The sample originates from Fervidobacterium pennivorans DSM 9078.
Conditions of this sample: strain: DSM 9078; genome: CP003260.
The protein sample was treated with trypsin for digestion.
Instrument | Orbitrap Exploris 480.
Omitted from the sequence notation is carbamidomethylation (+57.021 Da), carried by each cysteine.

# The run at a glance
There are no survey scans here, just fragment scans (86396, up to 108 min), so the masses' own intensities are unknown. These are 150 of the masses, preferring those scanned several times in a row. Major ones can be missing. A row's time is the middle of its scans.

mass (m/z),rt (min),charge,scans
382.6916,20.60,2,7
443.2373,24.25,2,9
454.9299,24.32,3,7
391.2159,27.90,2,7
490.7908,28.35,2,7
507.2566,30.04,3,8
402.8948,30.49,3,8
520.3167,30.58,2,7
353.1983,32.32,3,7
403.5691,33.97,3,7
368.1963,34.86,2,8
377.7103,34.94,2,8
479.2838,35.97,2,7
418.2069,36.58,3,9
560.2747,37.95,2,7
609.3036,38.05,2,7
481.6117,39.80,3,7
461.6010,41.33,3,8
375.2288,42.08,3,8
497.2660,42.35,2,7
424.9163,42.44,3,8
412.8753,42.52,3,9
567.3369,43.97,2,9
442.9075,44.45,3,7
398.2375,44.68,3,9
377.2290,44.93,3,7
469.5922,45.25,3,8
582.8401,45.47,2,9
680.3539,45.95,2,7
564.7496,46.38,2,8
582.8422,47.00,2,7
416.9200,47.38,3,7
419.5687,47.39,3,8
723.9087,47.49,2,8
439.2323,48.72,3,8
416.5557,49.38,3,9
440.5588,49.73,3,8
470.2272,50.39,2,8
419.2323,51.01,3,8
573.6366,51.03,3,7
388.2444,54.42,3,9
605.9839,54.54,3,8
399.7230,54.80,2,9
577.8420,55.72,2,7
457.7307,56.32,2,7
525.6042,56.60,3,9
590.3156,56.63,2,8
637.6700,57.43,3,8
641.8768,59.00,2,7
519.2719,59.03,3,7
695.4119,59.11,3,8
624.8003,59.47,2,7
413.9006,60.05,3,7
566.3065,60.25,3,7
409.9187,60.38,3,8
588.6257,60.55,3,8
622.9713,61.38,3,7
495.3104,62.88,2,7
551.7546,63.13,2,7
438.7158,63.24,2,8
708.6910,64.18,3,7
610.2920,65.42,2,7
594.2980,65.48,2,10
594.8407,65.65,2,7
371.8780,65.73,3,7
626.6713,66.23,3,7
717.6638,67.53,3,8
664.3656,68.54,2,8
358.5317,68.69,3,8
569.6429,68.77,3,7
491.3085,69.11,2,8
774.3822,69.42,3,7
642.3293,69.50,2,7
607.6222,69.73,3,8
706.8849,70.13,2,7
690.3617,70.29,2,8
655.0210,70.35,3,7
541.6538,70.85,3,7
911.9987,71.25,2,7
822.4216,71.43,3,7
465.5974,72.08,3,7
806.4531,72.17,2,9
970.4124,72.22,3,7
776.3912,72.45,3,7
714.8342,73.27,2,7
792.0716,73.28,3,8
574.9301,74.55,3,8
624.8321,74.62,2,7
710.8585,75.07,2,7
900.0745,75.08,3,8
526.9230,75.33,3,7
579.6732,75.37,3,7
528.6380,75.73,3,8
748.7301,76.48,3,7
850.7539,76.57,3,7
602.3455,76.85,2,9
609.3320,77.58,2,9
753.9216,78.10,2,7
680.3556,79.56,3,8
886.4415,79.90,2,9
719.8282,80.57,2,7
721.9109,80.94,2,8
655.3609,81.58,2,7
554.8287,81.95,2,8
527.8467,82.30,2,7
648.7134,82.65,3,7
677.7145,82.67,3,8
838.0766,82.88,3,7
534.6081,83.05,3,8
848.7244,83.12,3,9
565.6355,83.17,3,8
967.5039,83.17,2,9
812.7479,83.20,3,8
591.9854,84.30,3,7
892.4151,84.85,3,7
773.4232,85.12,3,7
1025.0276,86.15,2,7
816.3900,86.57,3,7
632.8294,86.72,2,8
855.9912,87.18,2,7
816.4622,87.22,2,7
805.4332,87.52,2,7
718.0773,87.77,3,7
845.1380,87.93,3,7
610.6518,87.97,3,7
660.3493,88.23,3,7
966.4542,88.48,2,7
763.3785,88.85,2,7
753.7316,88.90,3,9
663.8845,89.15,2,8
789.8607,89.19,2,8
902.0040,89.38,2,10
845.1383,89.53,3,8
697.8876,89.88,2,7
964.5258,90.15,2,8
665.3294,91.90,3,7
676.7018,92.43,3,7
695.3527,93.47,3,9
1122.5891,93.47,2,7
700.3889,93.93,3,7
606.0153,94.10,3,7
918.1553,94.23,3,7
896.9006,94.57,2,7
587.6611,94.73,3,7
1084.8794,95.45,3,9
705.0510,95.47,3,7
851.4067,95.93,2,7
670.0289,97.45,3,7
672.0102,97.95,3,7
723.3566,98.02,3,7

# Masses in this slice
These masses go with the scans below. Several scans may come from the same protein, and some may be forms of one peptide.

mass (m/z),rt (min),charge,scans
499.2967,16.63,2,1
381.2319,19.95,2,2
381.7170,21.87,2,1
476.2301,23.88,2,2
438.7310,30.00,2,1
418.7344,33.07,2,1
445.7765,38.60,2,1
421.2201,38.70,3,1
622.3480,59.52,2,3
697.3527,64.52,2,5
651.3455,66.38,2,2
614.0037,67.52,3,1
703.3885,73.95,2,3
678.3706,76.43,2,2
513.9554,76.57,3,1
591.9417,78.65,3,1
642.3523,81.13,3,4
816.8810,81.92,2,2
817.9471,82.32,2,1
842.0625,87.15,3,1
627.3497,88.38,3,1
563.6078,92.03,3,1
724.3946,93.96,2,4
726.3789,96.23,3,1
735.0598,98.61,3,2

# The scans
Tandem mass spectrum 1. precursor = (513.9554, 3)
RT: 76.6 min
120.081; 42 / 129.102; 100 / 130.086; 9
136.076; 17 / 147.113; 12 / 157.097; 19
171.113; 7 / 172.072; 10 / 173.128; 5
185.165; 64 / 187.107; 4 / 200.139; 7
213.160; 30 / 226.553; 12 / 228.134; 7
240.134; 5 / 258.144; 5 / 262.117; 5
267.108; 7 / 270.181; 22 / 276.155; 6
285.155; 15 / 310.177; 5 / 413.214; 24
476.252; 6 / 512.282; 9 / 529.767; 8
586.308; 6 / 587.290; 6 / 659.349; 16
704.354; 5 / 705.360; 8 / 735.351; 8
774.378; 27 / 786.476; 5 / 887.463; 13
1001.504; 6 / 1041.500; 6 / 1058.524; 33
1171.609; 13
Explained peaks: {"129.102": "a(2)", "185.165": "int. VI-CO", "120.081": "imm(F)", "1058.524": "y(9)", "213.160": "int. VI", "774.378": "y(6)", "413.214": "y(3)", "270.181": "b(3)", "157.097": "b(2)", "659.349": "y(5)", "285.155": "int. LGN", "1171.609": "y(10)", "887.463": "y(7)", "147.113": "y(1)", "172.072": "int. GN", "130.086": "y(1)-NH3", "512.282": "y(4)", "529.767": "y(9)++", "228.134": "int. NL", "200.139": "int. NL-CO", "267.108": "int. HE", "171.113": "int. LG", "1001.504": "y(8)", "276.155": "y(2)", "586.308": "y(10)++", "1041.500": "y(9)-NH3", "258.144": "y(2)-H2O"}
Suggested sequence: GVIVLGNLDFVHEK
Chance of being right: 0.99
Alternatives: none in contention
From: Glycosidase (Ferpe_1425, H9UDA4)

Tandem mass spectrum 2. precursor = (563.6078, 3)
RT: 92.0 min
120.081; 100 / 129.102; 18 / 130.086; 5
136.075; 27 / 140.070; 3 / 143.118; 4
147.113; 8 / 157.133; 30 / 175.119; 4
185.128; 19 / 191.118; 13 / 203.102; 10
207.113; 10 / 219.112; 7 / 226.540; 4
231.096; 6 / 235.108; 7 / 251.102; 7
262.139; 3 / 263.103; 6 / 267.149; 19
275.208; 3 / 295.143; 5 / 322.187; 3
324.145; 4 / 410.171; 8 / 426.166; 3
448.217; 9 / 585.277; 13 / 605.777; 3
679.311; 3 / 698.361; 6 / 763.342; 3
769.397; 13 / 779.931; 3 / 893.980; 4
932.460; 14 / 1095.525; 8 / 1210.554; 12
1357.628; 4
Explained peaks: {"120.081": "imm(F)", "157.133": "a(2)", "136.075": "imm(Y)", "267.149": "int. FF-CO", "185.128": "b(2)", "129.102": "y(1)-H2O", "932.460": "y(7)", "585.277": "y(4)", "769.397": "y(6)", "191.118": "int. AF-CO", "1210.554": "y(9)", "207.113": "int. YA-CO", "448.217": "y(3)", "1095.525": "y(8)", "147.113": "y(1)", "410.171": "int. FFD", "235.108": "int. YA", "219.112": "int. AF", "698.361": "y(5)", "263.103": "int. FD", "130.086": "y(1)-NH3", "295.143": "int. FF", "324.145": "int. HW", "1357.628": "y(10)", "262.139": "y(2)", "426.166": "int. FDY", "679.311": "y(10)++", "605.777": "y(9)++", "322.187": "int. ALH"}
Suggested sequence: LAFFDYYALHWDK
Chance of being right: 0.99
Alternatives: none in contention
From: Glycosidase (Ferpe_1425, H9UDA4)

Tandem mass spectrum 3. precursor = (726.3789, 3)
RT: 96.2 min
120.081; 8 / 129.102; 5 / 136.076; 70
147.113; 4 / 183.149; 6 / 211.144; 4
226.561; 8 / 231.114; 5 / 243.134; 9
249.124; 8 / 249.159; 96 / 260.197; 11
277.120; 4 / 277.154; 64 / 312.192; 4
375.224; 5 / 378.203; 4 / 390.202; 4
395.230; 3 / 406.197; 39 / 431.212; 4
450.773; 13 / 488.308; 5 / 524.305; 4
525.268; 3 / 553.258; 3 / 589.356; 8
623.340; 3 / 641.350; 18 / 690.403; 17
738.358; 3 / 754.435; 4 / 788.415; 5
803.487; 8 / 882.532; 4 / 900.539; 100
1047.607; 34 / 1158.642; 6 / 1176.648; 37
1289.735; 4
Explained peaks: {"738.358": "b(7)", "623.340": "y(11)++"}
Suggested sequence: IDMGHALPPQLQDMIISAAR
Chance of being right: 0.60
Alternatives: FEDVQLMRWAVEGKIEVK (confidence 0.15)
More than one sequence is compatible with the scan.
From: Glycosidase (Ferpe_1425, H9UDA4), if the peptide is right
Probably co-isolated: YLEFPITTLDLK (2+, m/z 726.90): y(1) 147.113, y(2) 260.197, b(2) 277.154, y(3) 375.224, b(3) 406.197, y(4) 488.308, y(5) 589.356, y(6) 690.403, y(7) 803.487, y(8) 900.539, y(9) 1047.607, y(10) 1176.648, y(11) 1289.735

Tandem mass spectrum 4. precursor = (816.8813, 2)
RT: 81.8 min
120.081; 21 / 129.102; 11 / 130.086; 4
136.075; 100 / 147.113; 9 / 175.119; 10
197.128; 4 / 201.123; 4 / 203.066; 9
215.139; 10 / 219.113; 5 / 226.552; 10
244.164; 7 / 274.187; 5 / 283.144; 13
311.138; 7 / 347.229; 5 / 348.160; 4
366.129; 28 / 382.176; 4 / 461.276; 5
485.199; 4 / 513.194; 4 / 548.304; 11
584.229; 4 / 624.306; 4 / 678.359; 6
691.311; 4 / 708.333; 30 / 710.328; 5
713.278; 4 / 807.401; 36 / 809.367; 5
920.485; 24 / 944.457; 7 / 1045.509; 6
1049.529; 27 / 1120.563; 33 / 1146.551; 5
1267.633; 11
Explained peaks: {"136.075": "imm(Y)", "807.401": "y(7)", "1120.563": "y(10)", "708.333": "y(6)", "366.129": "b(3)", "1049.529": "y(9)", "920.485": "y(8)", "120.081": "imm(F)", "283.144": "int. YF-CO", "548.304": "y(5)", "1267.633": "y(11)", "129.102": "y(1)-H2O", "203.066": "b(2)", "147.113": "y(1)", "311.138": "int. YF", "219.113": "int. FA", "347.229": "y(3)", "584.229": "b(5)", "713.278": "b(6)", "691.311": "y(6)-NH3", "130.086": "y(1)-NH3", "382.176": "int. YFA", "485.199": "a(4)", "201.123": "int. SL", "513.194": "b(4)"}
Suggested sequence: SDYFAELVCSNSLK
Chance of being right: 0.99
Alternatives: none in contention
From: Methylenetetrahydrofolate--tRNA-(uracil-5-)-methyltransferase TrmFO (trmFO, H9UA67)

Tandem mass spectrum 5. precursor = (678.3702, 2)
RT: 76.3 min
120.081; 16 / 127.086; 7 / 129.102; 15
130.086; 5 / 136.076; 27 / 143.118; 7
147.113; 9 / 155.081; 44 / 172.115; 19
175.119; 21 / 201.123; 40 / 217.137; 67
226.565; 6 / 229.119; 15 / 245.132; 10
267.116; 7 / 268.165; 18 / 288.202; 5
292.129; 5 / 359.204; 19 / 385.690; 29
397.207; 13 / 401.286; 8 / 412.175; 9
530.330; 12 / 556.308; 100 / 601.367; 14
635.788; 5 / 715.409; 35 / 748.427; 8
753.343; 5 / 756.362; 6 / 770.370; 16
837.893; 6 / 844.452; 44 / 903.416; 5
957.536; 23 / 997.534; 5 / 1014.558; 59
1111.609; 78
Explained peaks: {"556.308": "y(10)++", "1111.609": "y(10)", "217.137": "a(2)", "1014.558": "y(9)", "155.081": "int. PG", "844.452": "y(7)", "715.409": "y(6)", "957.536": "y(8)", "175.119": "y(1)", "268.165": "int. IPG", "601.367": "y(5)", "397.207": "int. PGLE", "530.330": "y(4)", "245.132": "b(2)", "401.286": "y(3)", "127.086": "int. PG-CO", "997.534": "y(9)-NH3", "288.202": "y(2)"}
Suggested sequence: MIPGLENAEILR
Chance of being right: 0.99
Alternatives: none in contention
From: Methylenetetrahydrofolate--tRNA-(uracil-5-)-methyltransferase TrmFO (trmFO, H9UA67)

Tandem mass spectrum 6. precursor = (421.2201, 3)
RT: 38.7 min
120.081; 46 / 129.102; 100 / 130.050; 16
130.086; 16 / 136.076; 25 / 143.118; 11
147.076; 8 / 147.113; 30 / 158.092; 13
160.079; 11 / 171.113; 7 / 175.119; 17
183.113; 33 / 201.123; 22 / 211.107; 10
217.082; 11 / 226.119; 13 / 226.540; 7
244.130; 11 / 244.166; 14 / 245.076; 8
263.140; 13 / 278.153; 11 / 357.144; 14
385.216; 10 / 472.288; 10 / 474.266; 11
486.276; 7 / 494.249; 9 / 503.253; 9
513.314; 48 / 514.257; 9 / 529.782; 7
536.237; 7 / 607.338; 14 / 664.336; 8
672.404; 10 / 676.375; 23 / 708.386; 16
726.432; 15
Explained peaks: {"129.102": "y(1)-H2O", "147.113": "y(1)", "130.086": "y(1)-NH3", "158.092": "a(2)", "474.266": "y(8)++", "278.153": "y(2)", "664.336": "y(5)", "536.237": "y(4)", "529.782": "y(9)-H2O++"}
Suggested sequence: NAEGLLKEEMK
Chance of being right: 0.99
Alternatives: none in contention
From: Methylenetetrahydrofolate--tRNA-(uracil-5-)-methyltransferase TrmFO (trmFO, H9UA67)

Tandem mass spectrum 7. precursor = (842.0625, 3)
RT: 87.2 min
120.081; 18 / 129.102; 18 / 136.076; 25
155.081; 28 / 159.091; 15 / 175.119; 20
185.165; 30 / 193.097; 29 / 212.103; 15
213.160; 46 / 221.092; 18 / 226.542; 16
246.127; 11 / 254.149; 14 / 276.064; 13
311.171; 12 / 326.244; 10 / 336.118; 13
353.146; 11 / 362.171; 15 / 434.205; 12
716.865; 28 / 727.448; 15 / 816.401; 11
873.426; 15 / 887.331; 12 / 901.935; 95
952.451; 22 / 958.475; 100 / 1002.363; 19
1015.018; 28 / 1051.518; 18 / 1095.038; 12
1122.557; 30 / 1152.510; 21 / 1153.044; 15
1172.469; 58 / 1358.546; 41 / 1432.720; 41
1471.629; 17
Explained peaks: {"958.475": "y(16)++", "901.935": "y(15)++", "193.097": "a(2)", "1015.018": "y(17)++", "136.076": "imm(Y)", "175.119": "y(1)", "120.081": "imm(F)", "221.092": "b(2)", "159.091": "imm(W)", "873.426": "y(14)++", "336.118": "b(3)", "276.064": "int. DC", "1095.038": "y(18)++", "816.401": "y(13)++"}
Suggested sequence: GYDCILGNSWYAVARPSEFYR
Chance of being right: 0.90
Alternatives: none in contention
From: Glycosidase (Ferpe_1425, H9UDA4)

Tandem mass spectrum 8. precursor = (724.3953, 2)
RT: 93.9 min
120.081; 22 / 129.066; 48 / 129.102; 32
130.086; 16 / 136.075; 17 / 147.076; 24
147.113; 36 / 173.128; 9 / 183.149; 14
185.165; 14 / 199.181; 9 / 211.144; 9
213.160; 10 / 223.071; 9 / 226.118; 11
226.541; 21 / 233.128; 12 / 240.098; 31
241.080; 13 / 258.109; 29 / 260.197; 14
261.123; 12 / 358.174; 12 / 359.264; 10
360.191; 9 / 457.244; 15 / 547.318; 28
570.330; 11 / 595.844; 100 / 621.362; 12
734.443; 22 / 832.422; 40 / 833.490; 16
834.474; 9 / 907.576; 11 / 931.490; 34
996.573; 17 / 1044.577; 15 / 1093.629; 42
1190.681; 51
Explained peaks: {"595.844": "y(10)++", "1190.681": "y(10)", "1093.629": "y(9)", "147.113": "y(1)", "129.102": "y(1)-H2O", "240.098": "b(2)-H2O", "258.109": "b(2)", "547.318": "y(9)++", "734.443": "y(6)", "120.081": "imm(F)", "996.573": "y(8)", "136.075": "imm(Y)", "130.086": "y(1)-NH3", "457.244": "int. PPYV", "260.197": "y(2)", "185.165": "int. VL-CO", "241.080": "b(2)-NH3", "621.362": "y(5)", "233.128": "int. PY-CO", "358.174": "int. PPY", "261.123": "int. PY", "226.118": "int. QP", "570.330": "int. PPYVL", "213.160": "int. VL", "359.264": "y(3)", "360.191": "int. PYV"}
Suggested sequence: EQPPYVLFDVIK
Chance of being right: 0.99
Alternatives: none in contention
From: Glycosidase (Ferpe_1425, H9UDA4)

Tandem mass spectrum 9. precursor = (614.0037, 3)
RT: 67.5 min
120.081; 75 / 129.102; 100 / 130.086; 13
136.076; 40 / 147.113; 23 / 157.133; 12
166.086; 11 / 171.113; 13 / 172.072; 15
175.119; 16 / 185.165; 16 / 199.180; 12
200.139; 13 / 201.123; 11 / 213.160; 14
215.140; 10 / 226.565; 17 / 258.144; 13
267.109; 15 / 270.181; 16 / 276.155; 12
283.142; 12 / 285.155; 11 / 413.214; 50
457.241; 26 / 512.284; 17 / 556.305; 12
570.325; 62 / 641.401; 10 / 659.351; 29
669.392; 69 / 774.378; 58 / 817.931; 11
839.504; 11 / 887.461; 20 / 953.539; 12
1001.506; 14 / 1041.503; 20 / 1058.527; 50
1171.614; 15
Relative to scan 1, this peptide measures about 300.14 Da heavier. The peaks in common include scan 1's y(3), y(4), y(5), y(6), y(7), y(8), y(9) and y(10). Shifted by that mass: scan 1's b(2) to 457.241 (b(5) here), b(3) to 570.325 (b(6) here).
Explained peaks: {"129.102": "y(1)-H2O", "120.081": "imm(F)", "669.392": "b(7)", "570.325": "b(6)", "774.378": "y(6)", "413.214": "y(3)", "1058.527": "y(9)", "659.351": "y(5)", "457.241": "b(5)", "147.113": "y(1)", "887.461": "y(7)", "1041.503": "y(9)-NH3", "512.284": "y(4)", "185.165": "int. VI-CO", "270.181": "int. GVI", "172.072": "int. GN", "267.109": "int. HE", "1171.614": "y(10)", "1001.506": "y(8)", "213.160": "int. VI", "130.086": "y(1)-NH3", "171.113": "int. LG", "258.144": "y(2)-H2O", "953.539": "b(10)", "283.142": "b(3)-H2O", "276.155": "y(2)", "285.155": "int. LGN", "839.504": "b(9)", "641.401": "a(7)"}
Suggested sequence: GDKGVIVLGNLDFVHEK
Chance of being right: 0.99
Alternatives: none in contention
From: Glycosidase (Ferpe_1425, H9UDA4)

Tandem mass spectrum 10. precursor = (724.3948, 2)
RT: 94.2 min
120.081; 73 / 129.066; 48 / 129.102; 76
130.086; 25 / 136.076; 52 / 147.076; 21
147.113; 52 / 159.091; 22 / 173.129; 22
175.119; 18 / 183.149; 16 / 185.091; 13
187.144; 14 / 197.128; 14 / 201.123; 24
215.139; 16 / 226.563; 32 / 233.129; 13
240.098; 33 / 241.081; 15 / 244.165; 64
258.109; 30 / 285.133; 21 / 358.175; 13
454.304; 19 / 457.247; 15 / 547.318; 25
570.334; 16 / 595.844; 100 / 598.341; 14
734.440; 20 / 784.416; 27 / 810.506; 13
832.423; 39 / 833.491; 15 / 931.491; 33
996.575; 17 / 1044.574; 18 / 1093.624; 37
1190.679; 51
Same precursor as scan 8 and at about the same time. Recurring here: that scan's b(2), y(1), y(6), y(8), y(9), y(9)++, y(10) and y(10)++.
Explained peaks: {"595.844": "y(10)++", "129.102": "y(1)-H2O", "120.081": "imm(F)", "147.113": "y(1)", "136.076": "imm(Y)", "1190.679": "y(10)", "1093.624": "y(9)", "240.098": "b(2)-H2O", "258.109": "b(2)", "547.318": "y(9)++", "130.086": "y(1)-NH3", "734.440": "y(6)", "996.575": "y(8)", "241.081": "b(2)-NH3", "457.247": "int. PPYV", "358.175": "int. PPY"}
Suggested sequence: EQPPYVLFDVIK
Chance of being right: 0.90
Alternatives: none in contention
From: Glycosidase (Ferpe_1425, H9UDA4)

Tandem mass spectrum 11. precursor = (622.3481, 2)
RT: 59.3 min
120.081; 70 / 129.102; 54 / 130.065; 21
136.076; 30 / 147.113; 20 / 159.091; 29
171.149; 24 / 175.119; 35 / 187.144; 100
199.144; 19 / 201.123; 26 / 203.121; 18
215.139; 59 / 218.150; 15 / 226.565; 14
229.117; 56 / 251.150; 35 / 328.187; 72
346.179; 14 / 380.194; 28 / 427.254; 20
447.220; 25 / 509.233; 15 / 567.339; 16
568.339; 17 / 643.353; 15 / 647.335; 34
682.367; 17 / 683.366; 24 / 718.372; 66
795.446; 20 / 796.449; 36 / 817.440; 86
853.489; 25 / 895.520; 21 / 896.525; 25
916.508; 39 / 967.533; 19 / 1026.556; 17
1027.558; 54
Explained peaks: {"817.440": "y(8)", "328.187": "b(3)", "718.372": "y(7)", "229.117": "b(2)", "129.102": "y(1)-H2O", "916.508": "y(9)", "647.335": "y(6)", "201.123": "a(2)", "447.220": "y(4)", "147.113": "y(1)", "427.254": "b(4)", "218.150": "y(2)"}
Suggested sequence: LDVVVASINDAK
Chance of being right: 0.99
Alternatives: none in contention
From: Flagellar P-ring protein (flgI, H9UCC1)

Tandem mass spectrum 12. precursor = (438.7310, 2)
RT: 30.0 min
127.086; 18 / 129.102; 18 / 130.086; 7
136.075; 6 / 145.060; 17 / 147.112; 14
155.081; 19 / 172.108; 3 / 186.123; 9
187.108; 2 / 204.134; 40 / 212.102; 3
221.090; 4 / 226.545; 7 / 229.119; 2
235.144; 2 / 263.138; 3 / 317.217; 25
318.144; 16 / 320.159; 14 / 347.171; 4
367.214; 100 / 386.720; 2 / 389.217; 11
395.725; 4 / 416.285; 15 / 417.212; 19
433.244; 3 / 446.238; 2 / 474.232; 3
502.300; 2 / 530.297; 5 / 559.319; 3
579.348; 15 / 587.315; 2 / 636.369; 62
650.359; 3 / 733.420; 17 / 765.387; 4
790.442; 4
Explained peaks: nothing assigned
Suggested sequence: unidentified
Some peaks fit a peptide that may have been co-isolated: SGPGYVIGK (2+, m/z 439.24): b(2) 145.060, y(1) 147.112, y(2) 204.134, y(3) 317.217, y(4) 416.285, y(5) 579.348, y(6) 636.369, y(7) 733.420, y(8) 790.442

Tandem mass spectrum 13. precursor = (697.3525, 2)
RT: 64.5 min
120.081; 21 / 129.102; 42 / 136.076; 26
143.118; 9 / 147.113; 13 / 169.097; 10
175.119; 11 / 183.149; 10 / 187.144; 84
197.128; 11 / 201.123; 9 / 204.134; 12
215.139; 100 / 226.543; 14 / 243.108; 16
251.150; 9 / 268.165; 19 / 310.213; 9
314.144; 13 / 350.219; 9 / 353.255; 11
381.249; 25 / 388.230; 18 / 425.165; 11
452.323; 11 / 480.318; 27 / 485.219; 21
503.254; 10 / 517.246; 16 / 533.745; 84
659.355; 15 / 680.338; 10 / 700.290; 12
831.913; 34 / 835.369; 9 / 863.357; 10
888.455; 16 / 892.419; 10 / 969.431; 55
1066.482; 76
Explained peaks: {"215.139": "b(2)", "533.745": "y(9)++", "187.144": "a(2)", "1066.482": "y(9)", "969.431": "y(8)", "129.102": "y(1)-H2O", "136.076": "imm(Y)", "120.081": "imm(F)", "485.219": "y(8)++", "147.113": "y(1)", "204.134": "y(2)", "700.290": "int. PPDDQF", "197.128": "b(2)-H2O", "425.165": "int. PPDD", "310.213": "b(3)-H2O"}
Suggested sequence: TLLPPDDQFYGK
Chance of being right: 0.90
Alternatives: none in contention
From: Glycosidase (Ferpe_1425, H9UDA4)

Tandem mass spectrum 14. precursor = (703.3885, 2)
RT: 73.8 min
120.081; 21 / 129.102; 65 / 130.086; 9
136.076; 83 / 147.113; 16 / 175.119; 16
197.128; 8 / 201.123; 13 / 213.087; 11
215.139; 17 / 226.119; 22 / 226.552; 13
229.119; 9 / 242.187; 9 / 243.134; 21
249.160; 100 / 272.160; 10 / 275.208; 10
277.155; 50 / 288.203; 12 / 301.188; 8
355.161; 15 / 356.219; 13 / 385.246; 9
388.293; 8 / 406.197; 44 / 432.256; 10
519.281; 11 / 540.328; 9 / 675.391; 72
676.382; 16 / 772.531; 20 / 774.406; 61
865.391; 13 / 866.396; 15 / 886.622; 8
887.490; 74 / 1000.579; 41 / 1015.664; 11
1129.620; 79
Explained peaks: {"249.160": "a(2)", "136.076": "imm(Y)", "1129.620": "y(10)", "887.490": "y(8)", "774.406": "y(7)", "277.155": "b(2)", "406.197": "b(3)", "1000.579": "y(9)", "243.134": "int. IE", "215.139": "int. IE-CO", "175.119": "y(1)", "201.123": "int. TV", "356.219": "int. IEI", "519.281": "b(4)", "432.256": "y(4)"}
Suggested sequence: YIEILVNETVGR
Chance of being right: 0.99
Alternatives: none in contention
From: Glycosidase (Ferpe_1425, H9UDA4)

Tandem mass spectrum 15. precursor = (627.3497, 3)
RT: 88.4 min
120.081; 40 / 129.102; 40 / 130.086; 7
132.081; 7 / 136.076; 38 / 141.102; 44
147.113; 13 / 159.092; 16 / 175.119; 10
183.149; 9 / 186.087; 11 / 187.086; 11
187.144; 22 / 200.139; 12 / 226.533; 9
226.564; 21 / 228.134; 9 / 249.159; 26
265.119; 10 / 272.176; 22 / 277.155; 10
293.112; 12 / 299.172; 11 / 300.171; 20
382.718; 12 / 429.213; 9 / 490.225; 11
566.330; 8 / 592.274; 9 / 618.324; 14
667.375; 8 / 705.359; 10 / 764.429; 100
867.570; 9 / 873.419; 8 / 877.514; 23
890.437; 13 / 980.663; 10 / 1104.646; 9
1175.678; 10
Explained peaks: {"764.429": "y(6)", "129.102": "y(1)-H2O", "136.076": "imm(Y)", "249.159": "int. YI-CO", "877.514": "y(7)", "272.176": "a(2)", "300.171": "b(2)", "159.092": "imm(W)", "618.324": "int. PTYQK", "890.437": "b(7)", "147.113": "y(1)", "293.112": "int. EY", "382.718": "y(6)++", "200.139": "int. NI-CO", "299.172": "int. IAN", "186.087": "int. AN", "1175.678": "y(10)", "265.119": "int. TY", "277.155": "int. YI", "705.359": "b(5)", "228.134": "int. NI", "429.213": "b(3)", "592.274": "b(4)", "1104.646": "y(9)", "873.419": "b(7)-NH3", "566.330": "y(4)", "667.375": "y(5)", "130.086": "y(1)-NH3"}
Suggested sequence: LWEYIANIIPTYQKK
Chance of being right: 0.99
Alternatives: none in contention
From: Glycosidase (Ferpe_1425, H9UDA4)

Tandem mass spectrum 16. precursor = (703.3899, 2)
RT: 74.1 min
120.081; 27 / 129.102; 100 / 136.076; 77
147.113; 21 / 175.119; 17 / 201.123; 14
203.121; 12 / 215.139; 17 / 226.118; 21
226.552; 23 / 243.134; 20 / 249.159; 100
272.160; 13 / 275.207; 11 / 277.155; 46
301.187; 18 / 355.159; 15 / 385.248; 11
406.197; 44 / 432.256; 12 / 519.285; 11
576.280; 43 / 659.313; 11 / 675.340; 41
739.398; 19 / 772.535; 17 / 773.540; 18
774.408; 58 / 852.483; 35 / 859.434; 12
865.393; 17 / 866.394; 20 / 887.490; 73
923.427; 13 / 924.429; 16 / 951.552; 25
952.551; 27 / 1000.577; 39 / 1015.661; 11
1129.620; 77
The same precursor as scan 14 and at about the same time. Recurring here: that scan's b(3), b(4), y(1), y(4), y(7), y(8), y(9) and y(10).
Explained peaks: {"249.159": "a(2)", "136.076": "imm(Y)", "1129.620": "y(10)", "887.490": "y(8)", "774.408": "y(7)", "277.155": "b(2)", "406.197": "b(3)", "675.340": "y(6)", "1000.577": "y(9)", "243.134": "int. IE", "215.139": "int. IE-CO", "175.119": "y(1)", "201.123": "int. TV", "432.256": "y(4)", "519.285": "b(4)"}
Suggested sequence: YIEILVNETVGR
Chance of being right: 0.99
Alternatives: none in contention
From: Glycosidase (Ferpe_1425, H9UDA4)
Probably co-isolated: IGVKPEDIVMVSIM[+15.9949]PCTAK (3+, m/z 702.03): y(1) 147.113, y(5) 576.280, b(7) 739.398, b(8) 852.483, y(8) 923.427, b(9) 951.552

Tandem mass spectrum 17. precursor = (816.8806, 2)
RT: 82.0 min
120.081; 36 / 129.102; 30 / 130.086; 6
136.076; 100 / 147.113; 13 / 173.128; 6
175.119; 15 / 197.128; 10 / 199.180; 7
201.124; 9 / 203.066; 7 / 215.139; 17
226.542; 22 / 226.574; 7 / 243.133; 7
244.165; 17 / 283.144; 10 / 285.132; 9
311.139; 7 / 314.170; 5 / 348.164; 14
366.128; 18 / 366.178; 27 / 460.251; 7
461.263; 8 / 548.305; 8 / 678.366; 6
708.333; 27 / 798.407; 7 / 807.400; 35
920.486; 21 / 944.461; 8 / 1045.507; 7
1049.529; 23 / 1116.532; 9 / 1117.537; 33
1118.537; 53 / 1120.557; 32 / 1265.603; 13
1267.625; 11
The same precursor as scan 4 and at about the same time. Shared peaks include scan 4's y(1), y(5), y(6), y(7), y(8), y(9), y(10) and y(11).
Explained peaks: {"136.076": "imm(Y)", "120.081": "imm(F)", "807.400": "y(7)", "1120.557": "y(10)", "129.102": "y(1)-H2O", "708.333": "y(6)", "1049.529": "y(9)", "920.486": "y(8)", "366.128": "b(3)", "215.139": "int. EL-CO", "147.113": "y(1)", "1267.625": "y(11)", "283.144": "int. YF-CO", "201.124": "int. SL", "548.305": "y(5)", "203.066": "b(2)", "243.133": "int. EL", "311.139": "int. YF", "173.128": "int. SL-CO", "130.086": "y(1)-NH3", "314.170": "int. AEL"}
Suggested sequence: SDYFAELVCSNSLK
Chance of being right: 0.99
Alternatives: none in contention
From: Methylenetetrahydrofolate--tRNA-(uracil-5-)-methyltransferase TrmFO (trmFO, H9UA67)

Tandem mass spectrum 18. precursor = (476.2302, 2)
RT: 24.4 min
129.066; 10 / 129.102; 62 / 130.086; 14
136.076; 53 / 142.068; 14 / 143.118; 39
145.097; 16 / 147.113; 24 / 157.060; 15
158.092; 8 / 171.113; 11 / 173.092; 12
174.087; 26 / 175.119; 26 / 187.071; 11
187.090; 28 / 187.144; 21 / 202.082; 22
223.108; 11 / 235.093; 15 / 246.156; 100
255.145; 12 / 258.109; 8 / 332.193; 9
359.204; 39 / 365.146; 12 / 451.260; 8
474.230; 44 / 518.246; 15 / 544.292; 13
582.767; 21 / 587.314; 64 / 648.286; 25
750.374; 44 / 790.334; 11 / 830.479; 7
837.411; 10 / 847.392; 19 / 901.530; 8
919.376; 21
Explained peaks: {"587.314": "y(5)", "136.076": "imm(Y)", "750.374": "y(6)", "474.230": "y(4)", "359.204": "y(3)", "175.119": "y(1)", "174.087": "a(2)", "202.082": "b(2)", "255.145": "y(2)-NH3", "365.146": "b(3)", "837.411": "y(7)", "158.092": "y(1)-NH3"}
Suggested sequence: NSYIDSPR
Chance of being right: 0.99
Alternatives: none in contention
From: Methylenetetrahydrofolate--tRNA-(uracil-5-)-methyltransferase TrmFO (trmFO, H9UA67)

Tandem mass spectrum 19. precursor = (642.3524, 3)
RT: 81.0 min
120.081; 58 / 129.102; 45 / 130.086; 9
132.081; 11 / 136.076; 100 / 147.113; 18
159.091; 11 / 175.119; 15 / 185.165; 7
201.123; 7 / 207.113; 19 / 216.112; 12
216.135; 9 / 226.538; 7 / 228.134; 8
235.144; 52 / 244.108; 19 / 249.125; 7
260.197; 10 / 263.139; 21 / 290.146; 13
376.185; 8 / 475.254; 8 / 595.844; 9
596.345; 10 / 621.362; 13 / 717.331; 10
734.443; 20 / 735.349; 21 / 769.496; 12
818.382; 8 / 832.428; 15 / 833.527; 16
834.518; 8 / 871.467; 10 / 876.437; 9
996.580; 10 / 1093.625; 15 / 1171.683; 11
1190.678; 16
Against scan 8, this peptide measures about 477.26 Da heavier. Recurring here: scan 8's y(1), y(2), y(5), y(6), y(8), y(9), y(10) and y(10)++.
Explained peaks: {"136.076": "imm(Y)", "120.081": "imm(F)", "235.144": "a(2)", "129.102": "y(1)-H2O", "263.139": "b(2)", "734.443": "y(6)", "147.113": "y(1)", "833.527": "y(7)", "1190.678": "y(10)", "1093.625": "y(9)", "832.428": "b(7)", "621.362": "y(5)", "596.345": "y(10)++ isotope", "260.197": "y(2)", "996.580": "y(8)", "216.135": "int. SK", "130.086": "y(1)-NH3", "595.844": "y(10)++", "376.185": "int. LFD", "475.254": "int. VLFD"}
Suggested sequence: YVSKEQPPYVLFDVIK
Chance of being right: 0.99
Alternatives: none in contention
From: Glycosidase (Ferpe_1425, H9UDA4)

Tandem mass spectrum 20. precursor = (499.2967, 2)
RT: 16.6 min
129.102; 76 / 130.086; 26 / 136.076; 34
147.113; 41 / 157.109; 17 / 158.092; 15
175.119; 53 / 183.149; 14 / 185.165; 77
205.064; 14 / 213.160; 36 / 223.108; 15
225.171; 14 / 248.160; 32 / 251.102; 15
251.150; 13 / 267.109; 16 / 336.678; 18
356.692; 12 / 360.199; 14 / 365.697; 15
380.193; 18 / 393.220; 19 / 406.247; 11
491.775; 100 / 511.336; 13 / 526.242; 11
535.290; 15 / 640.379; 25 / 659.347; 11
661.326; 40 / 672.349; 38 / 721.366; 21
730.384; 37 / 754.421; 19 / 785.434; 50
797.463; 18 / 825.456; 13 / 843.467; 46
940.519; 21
Explained peaks: {"185.165": "a(2)", "129.102": "y(1)-H2O", "785.434": "y(6)", "147.113": "y(1)", "672.349": "y(5)", "213.160": "b(2)", "130.086": "y(1)-NH3", "393.220": "y(6)++", "380.193": "int. IHE", "336.678": "y(5)++", "535.290": "y(4)", "526.242": "int. HEMK", "406.247": "y(3)"}
Suggested sequence: VIIHEMKK
Chance of being right: 0.99
Alternatives: none in contention
From: Methylenetetrahydrofolate--tRNA-(uracil-5-)-methyltransferase TrmFO (trmFO, H9UA67)
Probably co-isolated: RIAVAENAR (2+, m/z 500.29): y(1) 175.119, y(3) 360.199, b(5) 511.336, b(6) 640.379, y(6) 659.347, y(7) 730.384, b(7) 754.421, b(8) 825.456, y(8) 843.467

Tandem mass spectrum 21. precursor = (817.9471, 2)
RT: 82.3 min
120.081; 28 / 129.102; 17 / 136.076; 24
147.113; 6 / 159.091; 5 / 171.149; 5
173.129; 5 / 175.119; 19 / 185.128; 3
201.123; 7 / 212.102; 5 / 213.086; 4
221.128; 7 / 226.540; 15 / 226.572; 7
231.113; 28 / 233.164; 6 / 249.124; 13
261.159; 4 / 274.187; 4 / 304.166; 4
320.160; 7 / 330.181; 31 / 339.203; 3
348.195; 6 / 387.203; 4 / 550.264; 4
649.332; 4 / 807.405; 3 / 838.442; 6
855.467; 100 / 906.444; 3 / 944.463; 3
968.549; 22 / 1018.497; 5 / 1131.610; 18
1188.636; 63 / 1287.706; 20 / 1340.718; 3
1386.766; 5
Explained peaks: {"855.467": "y(8)", "1188.636": "y(11)", "330.181": "b(3)-H2O", "120.081": "imm(F)", "231.113": "b(2)-H2O", "136.076": "imm(Y)", "968.549": "y(9)", "1287.706": "y(12)", "175.119": "y(1)", "1131.610": "y(10)", "249.124": "b(2)", "201.123": "int. TV", "320.160": "int. VGY", "221.128": "a(2)", "838.442": "y(8)-NH3", "348.195": "b(3)", "173.129": "int. TV-CO", "212.102": "int. PN", "1386.766": "y(13)", "304.166": "y(2)", "649.332": "b(6)-H2O", "185.128": "int. AL"}
Suggested sequence: FTVVGYIPNGALVER
Chance of being right: 0.99
Alternatives: none in contention
From: Flagellar P-ring protein (flgI, H9UCC1)

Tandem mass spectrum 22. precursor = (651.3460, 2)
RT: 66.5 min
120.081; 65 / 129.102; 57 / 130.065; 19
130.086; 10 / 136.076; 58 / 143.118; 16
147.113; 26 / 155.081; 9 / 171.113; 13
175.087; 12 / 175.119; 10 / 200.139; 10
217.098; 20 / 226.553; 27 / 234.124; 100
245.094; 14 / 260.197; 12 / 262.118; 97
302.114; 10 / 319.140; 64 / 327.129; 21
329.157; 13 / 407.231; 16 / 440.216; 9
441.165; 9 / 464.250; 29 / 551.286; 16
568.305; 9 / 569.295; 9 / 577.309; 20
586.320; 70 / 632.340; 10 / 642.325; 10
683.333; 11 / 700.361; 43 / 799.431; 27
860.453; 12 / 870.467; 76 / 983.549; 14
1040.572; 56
Explained peaks: {"234.124": "a(2)", "262.118": "b(2)", "870.467": "y(8)", "586.320": "y(5)", "120.081": "imm(F)", "319.140": "b(3)", "129.102": "y(1)-H2O", "1040.572": "y(10)", "700.361": "y(6)", "799.431": "y(7)", "147.113": "y(1)", "327.129": "int. PND", "143.118": "int. GI-CO", "245.094": "b(2)-NH3", "983.549": "y(9)", "171.113": "int. GI", "260.197": "y(2)", "683.333": "y(6)-NH3", "302.114": "b(3)-NH3", "130.086": "y(1)-NH3", "440.216": "int. PNDL", "569.295": "y(5)-NH3", "568.305": "y(5)-H2O"}
Suggested sequence: NFGIAVNPNDLK
Chance of being right: 0.99
Alternatives: none in contention
From: Flagellar P-ring protein (flgI, H9UCC1)

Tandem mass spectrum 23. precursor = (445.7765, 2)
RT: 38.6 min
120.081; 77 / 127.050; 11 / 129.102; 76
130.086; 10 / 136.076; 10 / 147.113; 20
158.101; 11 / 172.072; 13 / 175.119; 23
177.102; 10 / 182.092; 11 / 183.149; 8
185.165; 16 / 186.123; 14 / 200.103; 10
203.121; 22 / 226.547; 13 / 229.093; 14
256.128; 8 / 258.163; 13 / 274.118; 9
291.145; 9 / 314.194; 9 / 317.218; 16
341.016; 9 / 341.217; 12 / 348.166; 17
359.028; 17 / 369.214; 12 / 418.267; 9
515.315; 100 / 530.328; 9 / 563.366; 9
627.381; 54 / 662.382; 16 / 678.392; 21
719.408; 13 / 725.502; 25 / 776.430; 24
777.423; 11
Explained peaks: {"120.081": "imm(F)", "175.119": "y(1)", "678.392": "y(5)", "185.165": "a(2)", "563.366": "y(4)"}
Suggested sequence: VLDKFLR
Chance of being right: 0.60
Alternatives: none in contention
From: Methylenetetrahydrofolate--tRNA-(uracil-5-)-methyltransferase TrmFO (trmFO, H9UA67), if the peptide is right
Probably co-isolated: GGGGFPTGLK (2+, m/z 445.74): y(1) 147.113, b(3) 172.072, b(4) 229.093, y(3) 317.218, y(4) 418.267, y(5) 515.315, y(6) 662.382, y(7) 719.408, y(8) 776.430

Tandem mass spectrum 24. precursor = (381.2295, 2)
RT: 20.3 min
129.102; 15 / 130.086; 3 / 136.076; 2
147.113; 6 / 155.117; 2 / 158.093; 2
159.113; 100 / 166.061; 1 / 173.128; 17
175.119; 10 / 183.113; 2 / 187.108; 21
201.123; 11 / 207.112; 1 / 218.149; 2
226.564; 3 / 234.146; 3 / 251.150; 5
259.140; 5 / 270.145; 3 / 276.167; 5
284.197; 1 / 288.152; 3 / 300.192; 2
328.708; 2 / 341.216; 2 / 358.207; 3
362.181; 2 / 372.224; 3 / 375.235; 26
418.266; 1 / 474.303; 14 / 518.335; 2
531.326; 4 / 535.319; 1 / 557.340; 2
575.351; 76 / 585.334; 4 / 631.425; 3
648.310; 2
Explained peaks: {"159.113": "a(2)", "575.351": "y(5)", "375.235": "y(3)", "187.108": "b(2)", "173.128": "int. VT-CO", "474.303": "y(4)", "201.123": "int. VT", "175.119": "y(1)", "259.140": "y(2)-NH3", "276.167": "y(2)", "358.207": "y(3)-NH3", "270.145": "b(3)-H2O", "288.152": "b(3)", "372.224": "precursor-H2O++", "183.113": "int. VT-H2O", "557.340": "y(5)-H2O", "158.093": "y(1)-NH3", "328.708": "y(6)-H2O++", "300.192": "int. VTV"}
Suggested sequence: SVTVVTR
Chance of being right: 0.99
Alternatives: none in contention
From: Glycosidase (Ferpe_1425, H9UDA4)

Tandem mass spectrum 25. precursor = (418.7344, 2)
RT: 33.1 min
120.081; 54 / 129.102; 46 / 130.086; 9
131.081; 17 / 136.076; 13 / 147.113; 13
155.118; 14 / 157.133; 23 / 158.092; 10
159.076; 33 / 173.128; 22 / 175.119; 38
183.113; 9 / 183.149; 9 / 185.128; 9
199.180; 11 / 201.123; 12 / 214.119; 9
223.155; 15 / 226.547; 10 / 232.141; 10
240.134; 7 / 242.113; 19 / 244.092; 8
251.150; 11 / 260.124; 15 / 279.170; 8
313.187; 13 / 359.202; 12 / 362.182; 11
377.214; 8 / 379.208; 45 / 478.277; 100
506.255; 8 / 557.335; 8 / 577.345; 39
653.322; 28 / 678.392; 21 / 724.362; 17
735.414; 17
Explained peaks: {"478.277": "y(4)", "120.081": "imm(F)", "379.208": "y(3)", "577.345": "y(5)", "175.119": "y(1)", "159.076": "b(2)", "173.128": "int. TV-CO", "678.392": "y(6)", "242.113": "b(3)-H2O", "131.081": "a(2)", "735.414": "y(7)", "260.124": "b(3)", "201.123": "int. TV", "359.202": "y(7)-H2O++", "362.182": "y(3)-NH3", "232.141": "y(2)", "158.092": "y(1)-NH3", "183.113": "int. TV-H2O"}
Suggested sequence: TGTVVFGR
Chance of being right: 0.99
Alternatives: none in contention
From: Flagellar P-ring protein (flgI, H9UCC1)

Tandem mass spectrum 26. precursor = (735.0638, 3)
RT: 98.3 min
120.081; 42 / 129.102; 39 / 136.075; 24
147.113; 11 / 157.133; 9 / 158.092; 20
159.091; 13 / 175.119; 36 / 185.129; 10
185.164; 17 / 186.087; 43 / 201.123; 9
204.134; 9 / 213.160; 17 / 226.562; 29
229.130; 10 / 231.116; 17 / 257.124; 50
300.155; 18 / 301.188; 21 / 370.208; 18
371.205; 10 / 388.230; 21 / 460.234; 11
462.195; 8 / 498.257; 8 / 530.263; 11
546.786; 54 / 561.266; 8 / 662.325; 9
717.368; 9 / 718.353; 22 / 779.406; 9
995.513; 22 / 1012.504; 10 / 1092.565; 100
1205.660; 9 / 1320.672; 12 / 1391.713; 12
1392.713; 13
Explained peaks: {"1092.565": "y(9)", "546.786": "y(9)++", "257.124": "b(3)", "186.087": "b(2)", "120.081": "imm(F)", "175.119": "y(1)", "136.075": "imm(Y)", "995.513": "y(8)", "158.092": "a(2)", "300.155": "int. IAD", "370.208": "b(4)", "231.116": "int. VM", "213.160": "int. LV", "185.164": "int. LV-CO", "1392.713": "y(12) isotope", "1320.672": "y(11)", "1391.713": "y(12)", "460.234": "y(4)", "229.130": "a(3)", "185.129": "int. AL", "157.133": "int. AL-CO", "498.257": "y(8)++"}
Suggested sequence: NAALVMVIADIPPFYKPGMR
Chance of being right: 0.99
Alternatives: none in contention
From: Flagellar P-ring protein (flgI, H9UCC1)

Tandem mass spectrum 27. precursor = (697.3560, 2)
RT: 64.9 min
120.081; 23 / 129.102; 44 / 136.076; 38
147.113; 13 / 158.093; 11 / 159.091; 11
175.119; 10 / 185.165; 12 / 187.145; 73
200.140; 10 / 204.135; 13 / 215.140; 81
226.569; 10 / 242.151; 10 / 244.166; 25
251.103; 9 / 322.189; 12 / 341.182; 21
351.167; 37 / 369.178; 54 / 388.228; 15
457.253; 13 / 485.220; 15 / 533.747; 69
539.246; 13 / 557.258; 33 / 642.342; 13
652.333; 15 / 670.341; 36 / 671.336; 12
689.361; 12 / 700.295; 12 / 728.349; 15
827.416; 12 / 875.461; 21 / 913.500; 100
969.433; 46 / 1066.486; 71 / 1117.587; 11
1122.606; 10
The same precursor as scan 13 and at about the same time. Recurring here: scan 13's b(2), y(1), y(2), y(8), y(8)++, y(9) and y(9)++.
Explained peaks: {"215.140": "b(2)", "187.145": "a(2)", "1066.486": "y(9)", "533.747": "y(9)++", "969.433": "y(8)", "129.102": "y(1)-H2O", "136.076": "imm(Y)", "120.081": "imm(F)", "485.220": "y(8)++", "147.113": "y(1)", "204.135": "y(2)", "700.295": "int. PPDDQF"}
Suggested sequence: TLLPPDDQFYGK
Chance of being right: 0.90
Alternatives: none in contention
From: Glycosidase (Ferpe_1425, H9UDA4)

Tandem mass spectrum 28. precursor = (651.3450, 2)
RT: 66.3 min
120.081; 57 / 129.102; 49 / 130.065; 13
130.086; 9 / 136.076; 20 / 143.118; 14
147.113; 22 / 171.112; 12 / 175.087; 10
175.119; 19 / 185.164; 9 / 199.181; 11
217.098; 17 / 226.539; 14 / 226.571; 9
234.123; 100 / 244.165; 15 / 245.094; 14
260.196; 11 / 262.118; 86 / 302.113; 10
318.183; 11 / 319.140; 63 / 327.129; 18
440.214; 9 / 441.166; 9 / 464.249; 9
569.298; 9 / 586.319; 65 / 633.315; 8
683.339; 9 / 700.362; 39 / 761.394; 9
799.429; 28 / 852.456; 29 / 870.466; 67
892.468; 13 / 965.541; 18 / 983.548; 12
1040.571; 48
The same precursor as scan 22 and at about the same time. Recurring here: scan 22's y(1), y(2), y(5), y(6), y(7), y(8), y(9) and y(10).
Explained peaks: {"234.123": "a(2)", "262.118": "b(2)", "870.466": "y(8)", "586.319": "y(5)", "319.140": "b(3)", "120.081": "imm(F)", "129.102": "y(1)-H2O", "1040.571": "y(10)", "700.362": "y(6)", "852.456": "y(8)-H2O", "799.429": "y(7)", "147.113": "y(1)", "327.129": "int. PND", "965.541": "y(9)-H2O", "245.094": "b(2)-NH3", "143.118": "int. GI-CO", "983.548": "y(9)", "171.112": "int. GI", "318.183": "int. FGI", "260.196": "y(2)", "302.113": "b(3)-NH3", "683.339": "y(6)-NH3", "569.298": "y(5)-NH3", "130.086": "y(1)-NH3", "440.214": "int. PNDL"}
Suggested sequence: NFGIAVNPNDLK
Chance of being right: 0.99
Alternatives: none in contention
From: Flagellar P-ring protein (flgI, H9UCC1)

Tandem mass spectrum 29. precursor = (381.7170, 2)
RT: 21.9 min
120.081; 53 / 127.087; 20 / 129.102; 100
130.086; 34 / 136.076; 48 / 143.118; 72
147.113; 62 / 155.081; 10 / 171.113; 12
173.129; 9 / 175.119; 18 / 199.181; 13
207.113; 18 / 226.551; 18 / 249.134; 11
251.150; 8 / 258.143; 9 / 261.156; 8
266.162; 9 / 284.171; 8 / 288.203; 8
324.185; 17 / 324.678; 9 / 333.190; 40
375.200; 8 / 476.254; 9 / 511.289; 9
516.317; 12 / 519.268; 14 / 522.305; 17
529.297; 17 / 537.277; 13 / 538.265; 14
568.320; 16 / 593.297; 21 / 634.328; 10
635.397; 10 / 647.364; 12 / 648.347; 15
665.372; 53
Explained peaks: {"129.102": "y(1)-H2O", "147.113": "y(1)", "120.081": "imm(F)", "665.372": "y(6)", "333.190": "y(6)++", "130.086": "y(1)-NH3", "127.087": "a(2)", "324.185": "y(6)-H2O++", "648.347": "y(6)-NH3", "647.364": "y(6)-H2O", "155.081": "b(2)", "324.678": "y(6)-NH3++"}
Suggested sequence: PGFRASK
Chance of being right: 0.80
Alternatives: none in contention
From: Uncharacterized protein (ENT72_05515, A0A7C4RYH8), if the peptide is right

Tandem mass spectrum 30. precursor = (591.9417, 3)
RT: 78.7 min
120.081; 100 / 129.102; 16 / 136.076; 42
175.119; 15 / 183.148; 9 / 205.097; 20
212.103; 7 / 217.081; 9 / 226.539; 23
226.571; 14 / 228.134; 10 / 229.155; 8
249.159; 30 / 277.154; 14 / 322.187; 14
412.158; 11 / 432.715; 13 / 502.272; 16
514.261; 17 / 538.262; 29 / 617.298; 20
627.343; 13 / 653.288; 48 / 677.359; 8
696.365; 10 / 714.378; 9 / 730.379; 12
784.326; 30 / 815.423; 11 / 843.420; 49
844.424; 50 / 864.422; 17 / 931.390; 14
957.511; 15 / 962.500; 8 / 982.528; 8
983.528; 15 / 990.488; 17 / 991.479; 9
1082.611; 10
Explained peaks: {"120.081": "imm(F)", "844.424": "b(7) isotope", "843.420": "b(7)", "653.288": "y(5)", "784.326": "y(6)", "538.262": "y(4)", "990.488": "b(8)", "514.261": "b(4)", "175.119": "y(1)", "931.390": "y(7)", "322.187": "y(2)", "627.343": "b(5)", "815.423": "a(7)", "696.365": "b(6)-H2O", "714.378": "b(6)", "217.081": "int. SE"}
Suggested sequence: IRDEISEFMDSEFR
Chance of being right: 0.99
Alternatives: none in contention
From: Glycosidase (Ferpe_1425, H9UDA4)

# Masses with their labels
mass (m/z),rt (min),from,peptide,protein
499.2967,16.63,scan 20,VIIHEMKK,trmFO
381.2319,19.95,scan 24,SVTVVTR,Glycosidase (H9UDA4)
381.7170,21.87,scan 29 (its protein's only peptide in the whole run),PGFRASK (uncertain),"Uncharacterized protein (A0A7C4RYH8), if the peptide is right (rests on one peptide)"
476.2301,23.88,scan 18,NSYIDSPR,trmFO
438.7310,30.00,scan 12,unknown,-
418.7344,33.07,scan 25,TGTVVFGR,flgI
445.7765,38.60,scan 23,VLDKFLR (uncertain),"trmFO, if the peptide is right"
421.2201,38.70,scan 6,NAEGLLKEEMK,trmFO
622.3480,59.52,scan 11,LDVVVASINDAK,flgI
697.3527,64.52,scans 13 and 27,TLLPPDDQFYGK,Glycosidase (H9UDA4)
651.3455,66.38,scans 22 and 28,NFGIAVNPNDLK,flgI
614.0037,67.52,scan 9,GDKGVIVLGNLDFVHEK,Glycosidase (H9UDA4)
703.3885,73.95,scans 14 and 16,YIEILVNETVGR,Glycosidase (H9UDA4)
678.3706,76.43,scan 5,MIPGLENAEILR,trmFO
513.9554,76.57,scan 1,GVIVLGNLDFVHEK,Glycosidase (H9UDA4)
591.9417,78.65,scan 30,IRDEISEFMDSEFR,Glycosidase (H9UDA4)
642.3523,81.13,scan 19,YVSKEQPPYVLFDVIK,Glycosidase (H9UDA4)
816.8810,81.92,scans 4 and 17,SDYFAELVCSNSLK,trmFO
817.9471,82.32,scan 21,FTVVGYIPNGALVER,flgI
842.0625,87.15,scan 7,GYDCILGNSWYAVARPSEFYR,Glycosidase (H9UDA4)
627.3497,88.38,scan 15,LWEYIANIIPTYQKK,Glycosidase (H9UDA4)
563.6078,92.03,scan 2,LAFFDYYALHWDK,Glycosidase (H9UDA4)
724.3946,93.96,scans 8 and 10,EQPPYVLFDVIK,Glycosidase (H9UDA4)
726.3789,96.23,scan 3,IDMGHALPPQLQDMIISAAR (uncertain),"Glycosidase (H9UDA4), if the peptide is right"
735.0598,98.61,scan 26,NAALVMVIADIPPFYKPGMR,flgI

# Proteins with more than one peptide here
- Scans 1, 2, 7, 8, 9, 10, 13, 14, 15, 16, 19, 24, 27 and 30: 11 peptides of Glycosidase (Ferpe_1425, H9UDA4). These scans cover residues 336-351, 364-378, 430-450, 526-550, 565-578, 597-625 and 631-637 of its 668 residues. Scan 3 may belong here too.
- Scans 4, 5, 6, 17, 18 and 20: 5 peptides of Methylenetetrahydrofolate--tRNA-(uracil-5-)-methyltransferase TrmFO (trmFO, H9UA67). These scans cover residues 33-40, 49-62, 68-78, 299-310 and 317-324 of its 433 residues. Scan 23 may belong here too.
- Scans 11, 21, 22, 25, 26 and 28: 5 peptides of Flagellar P-ring protein (flgI, H9UCC1). These scans cover residues 72-83, 86-117, 161-175 and 261-268 of its 335 residues.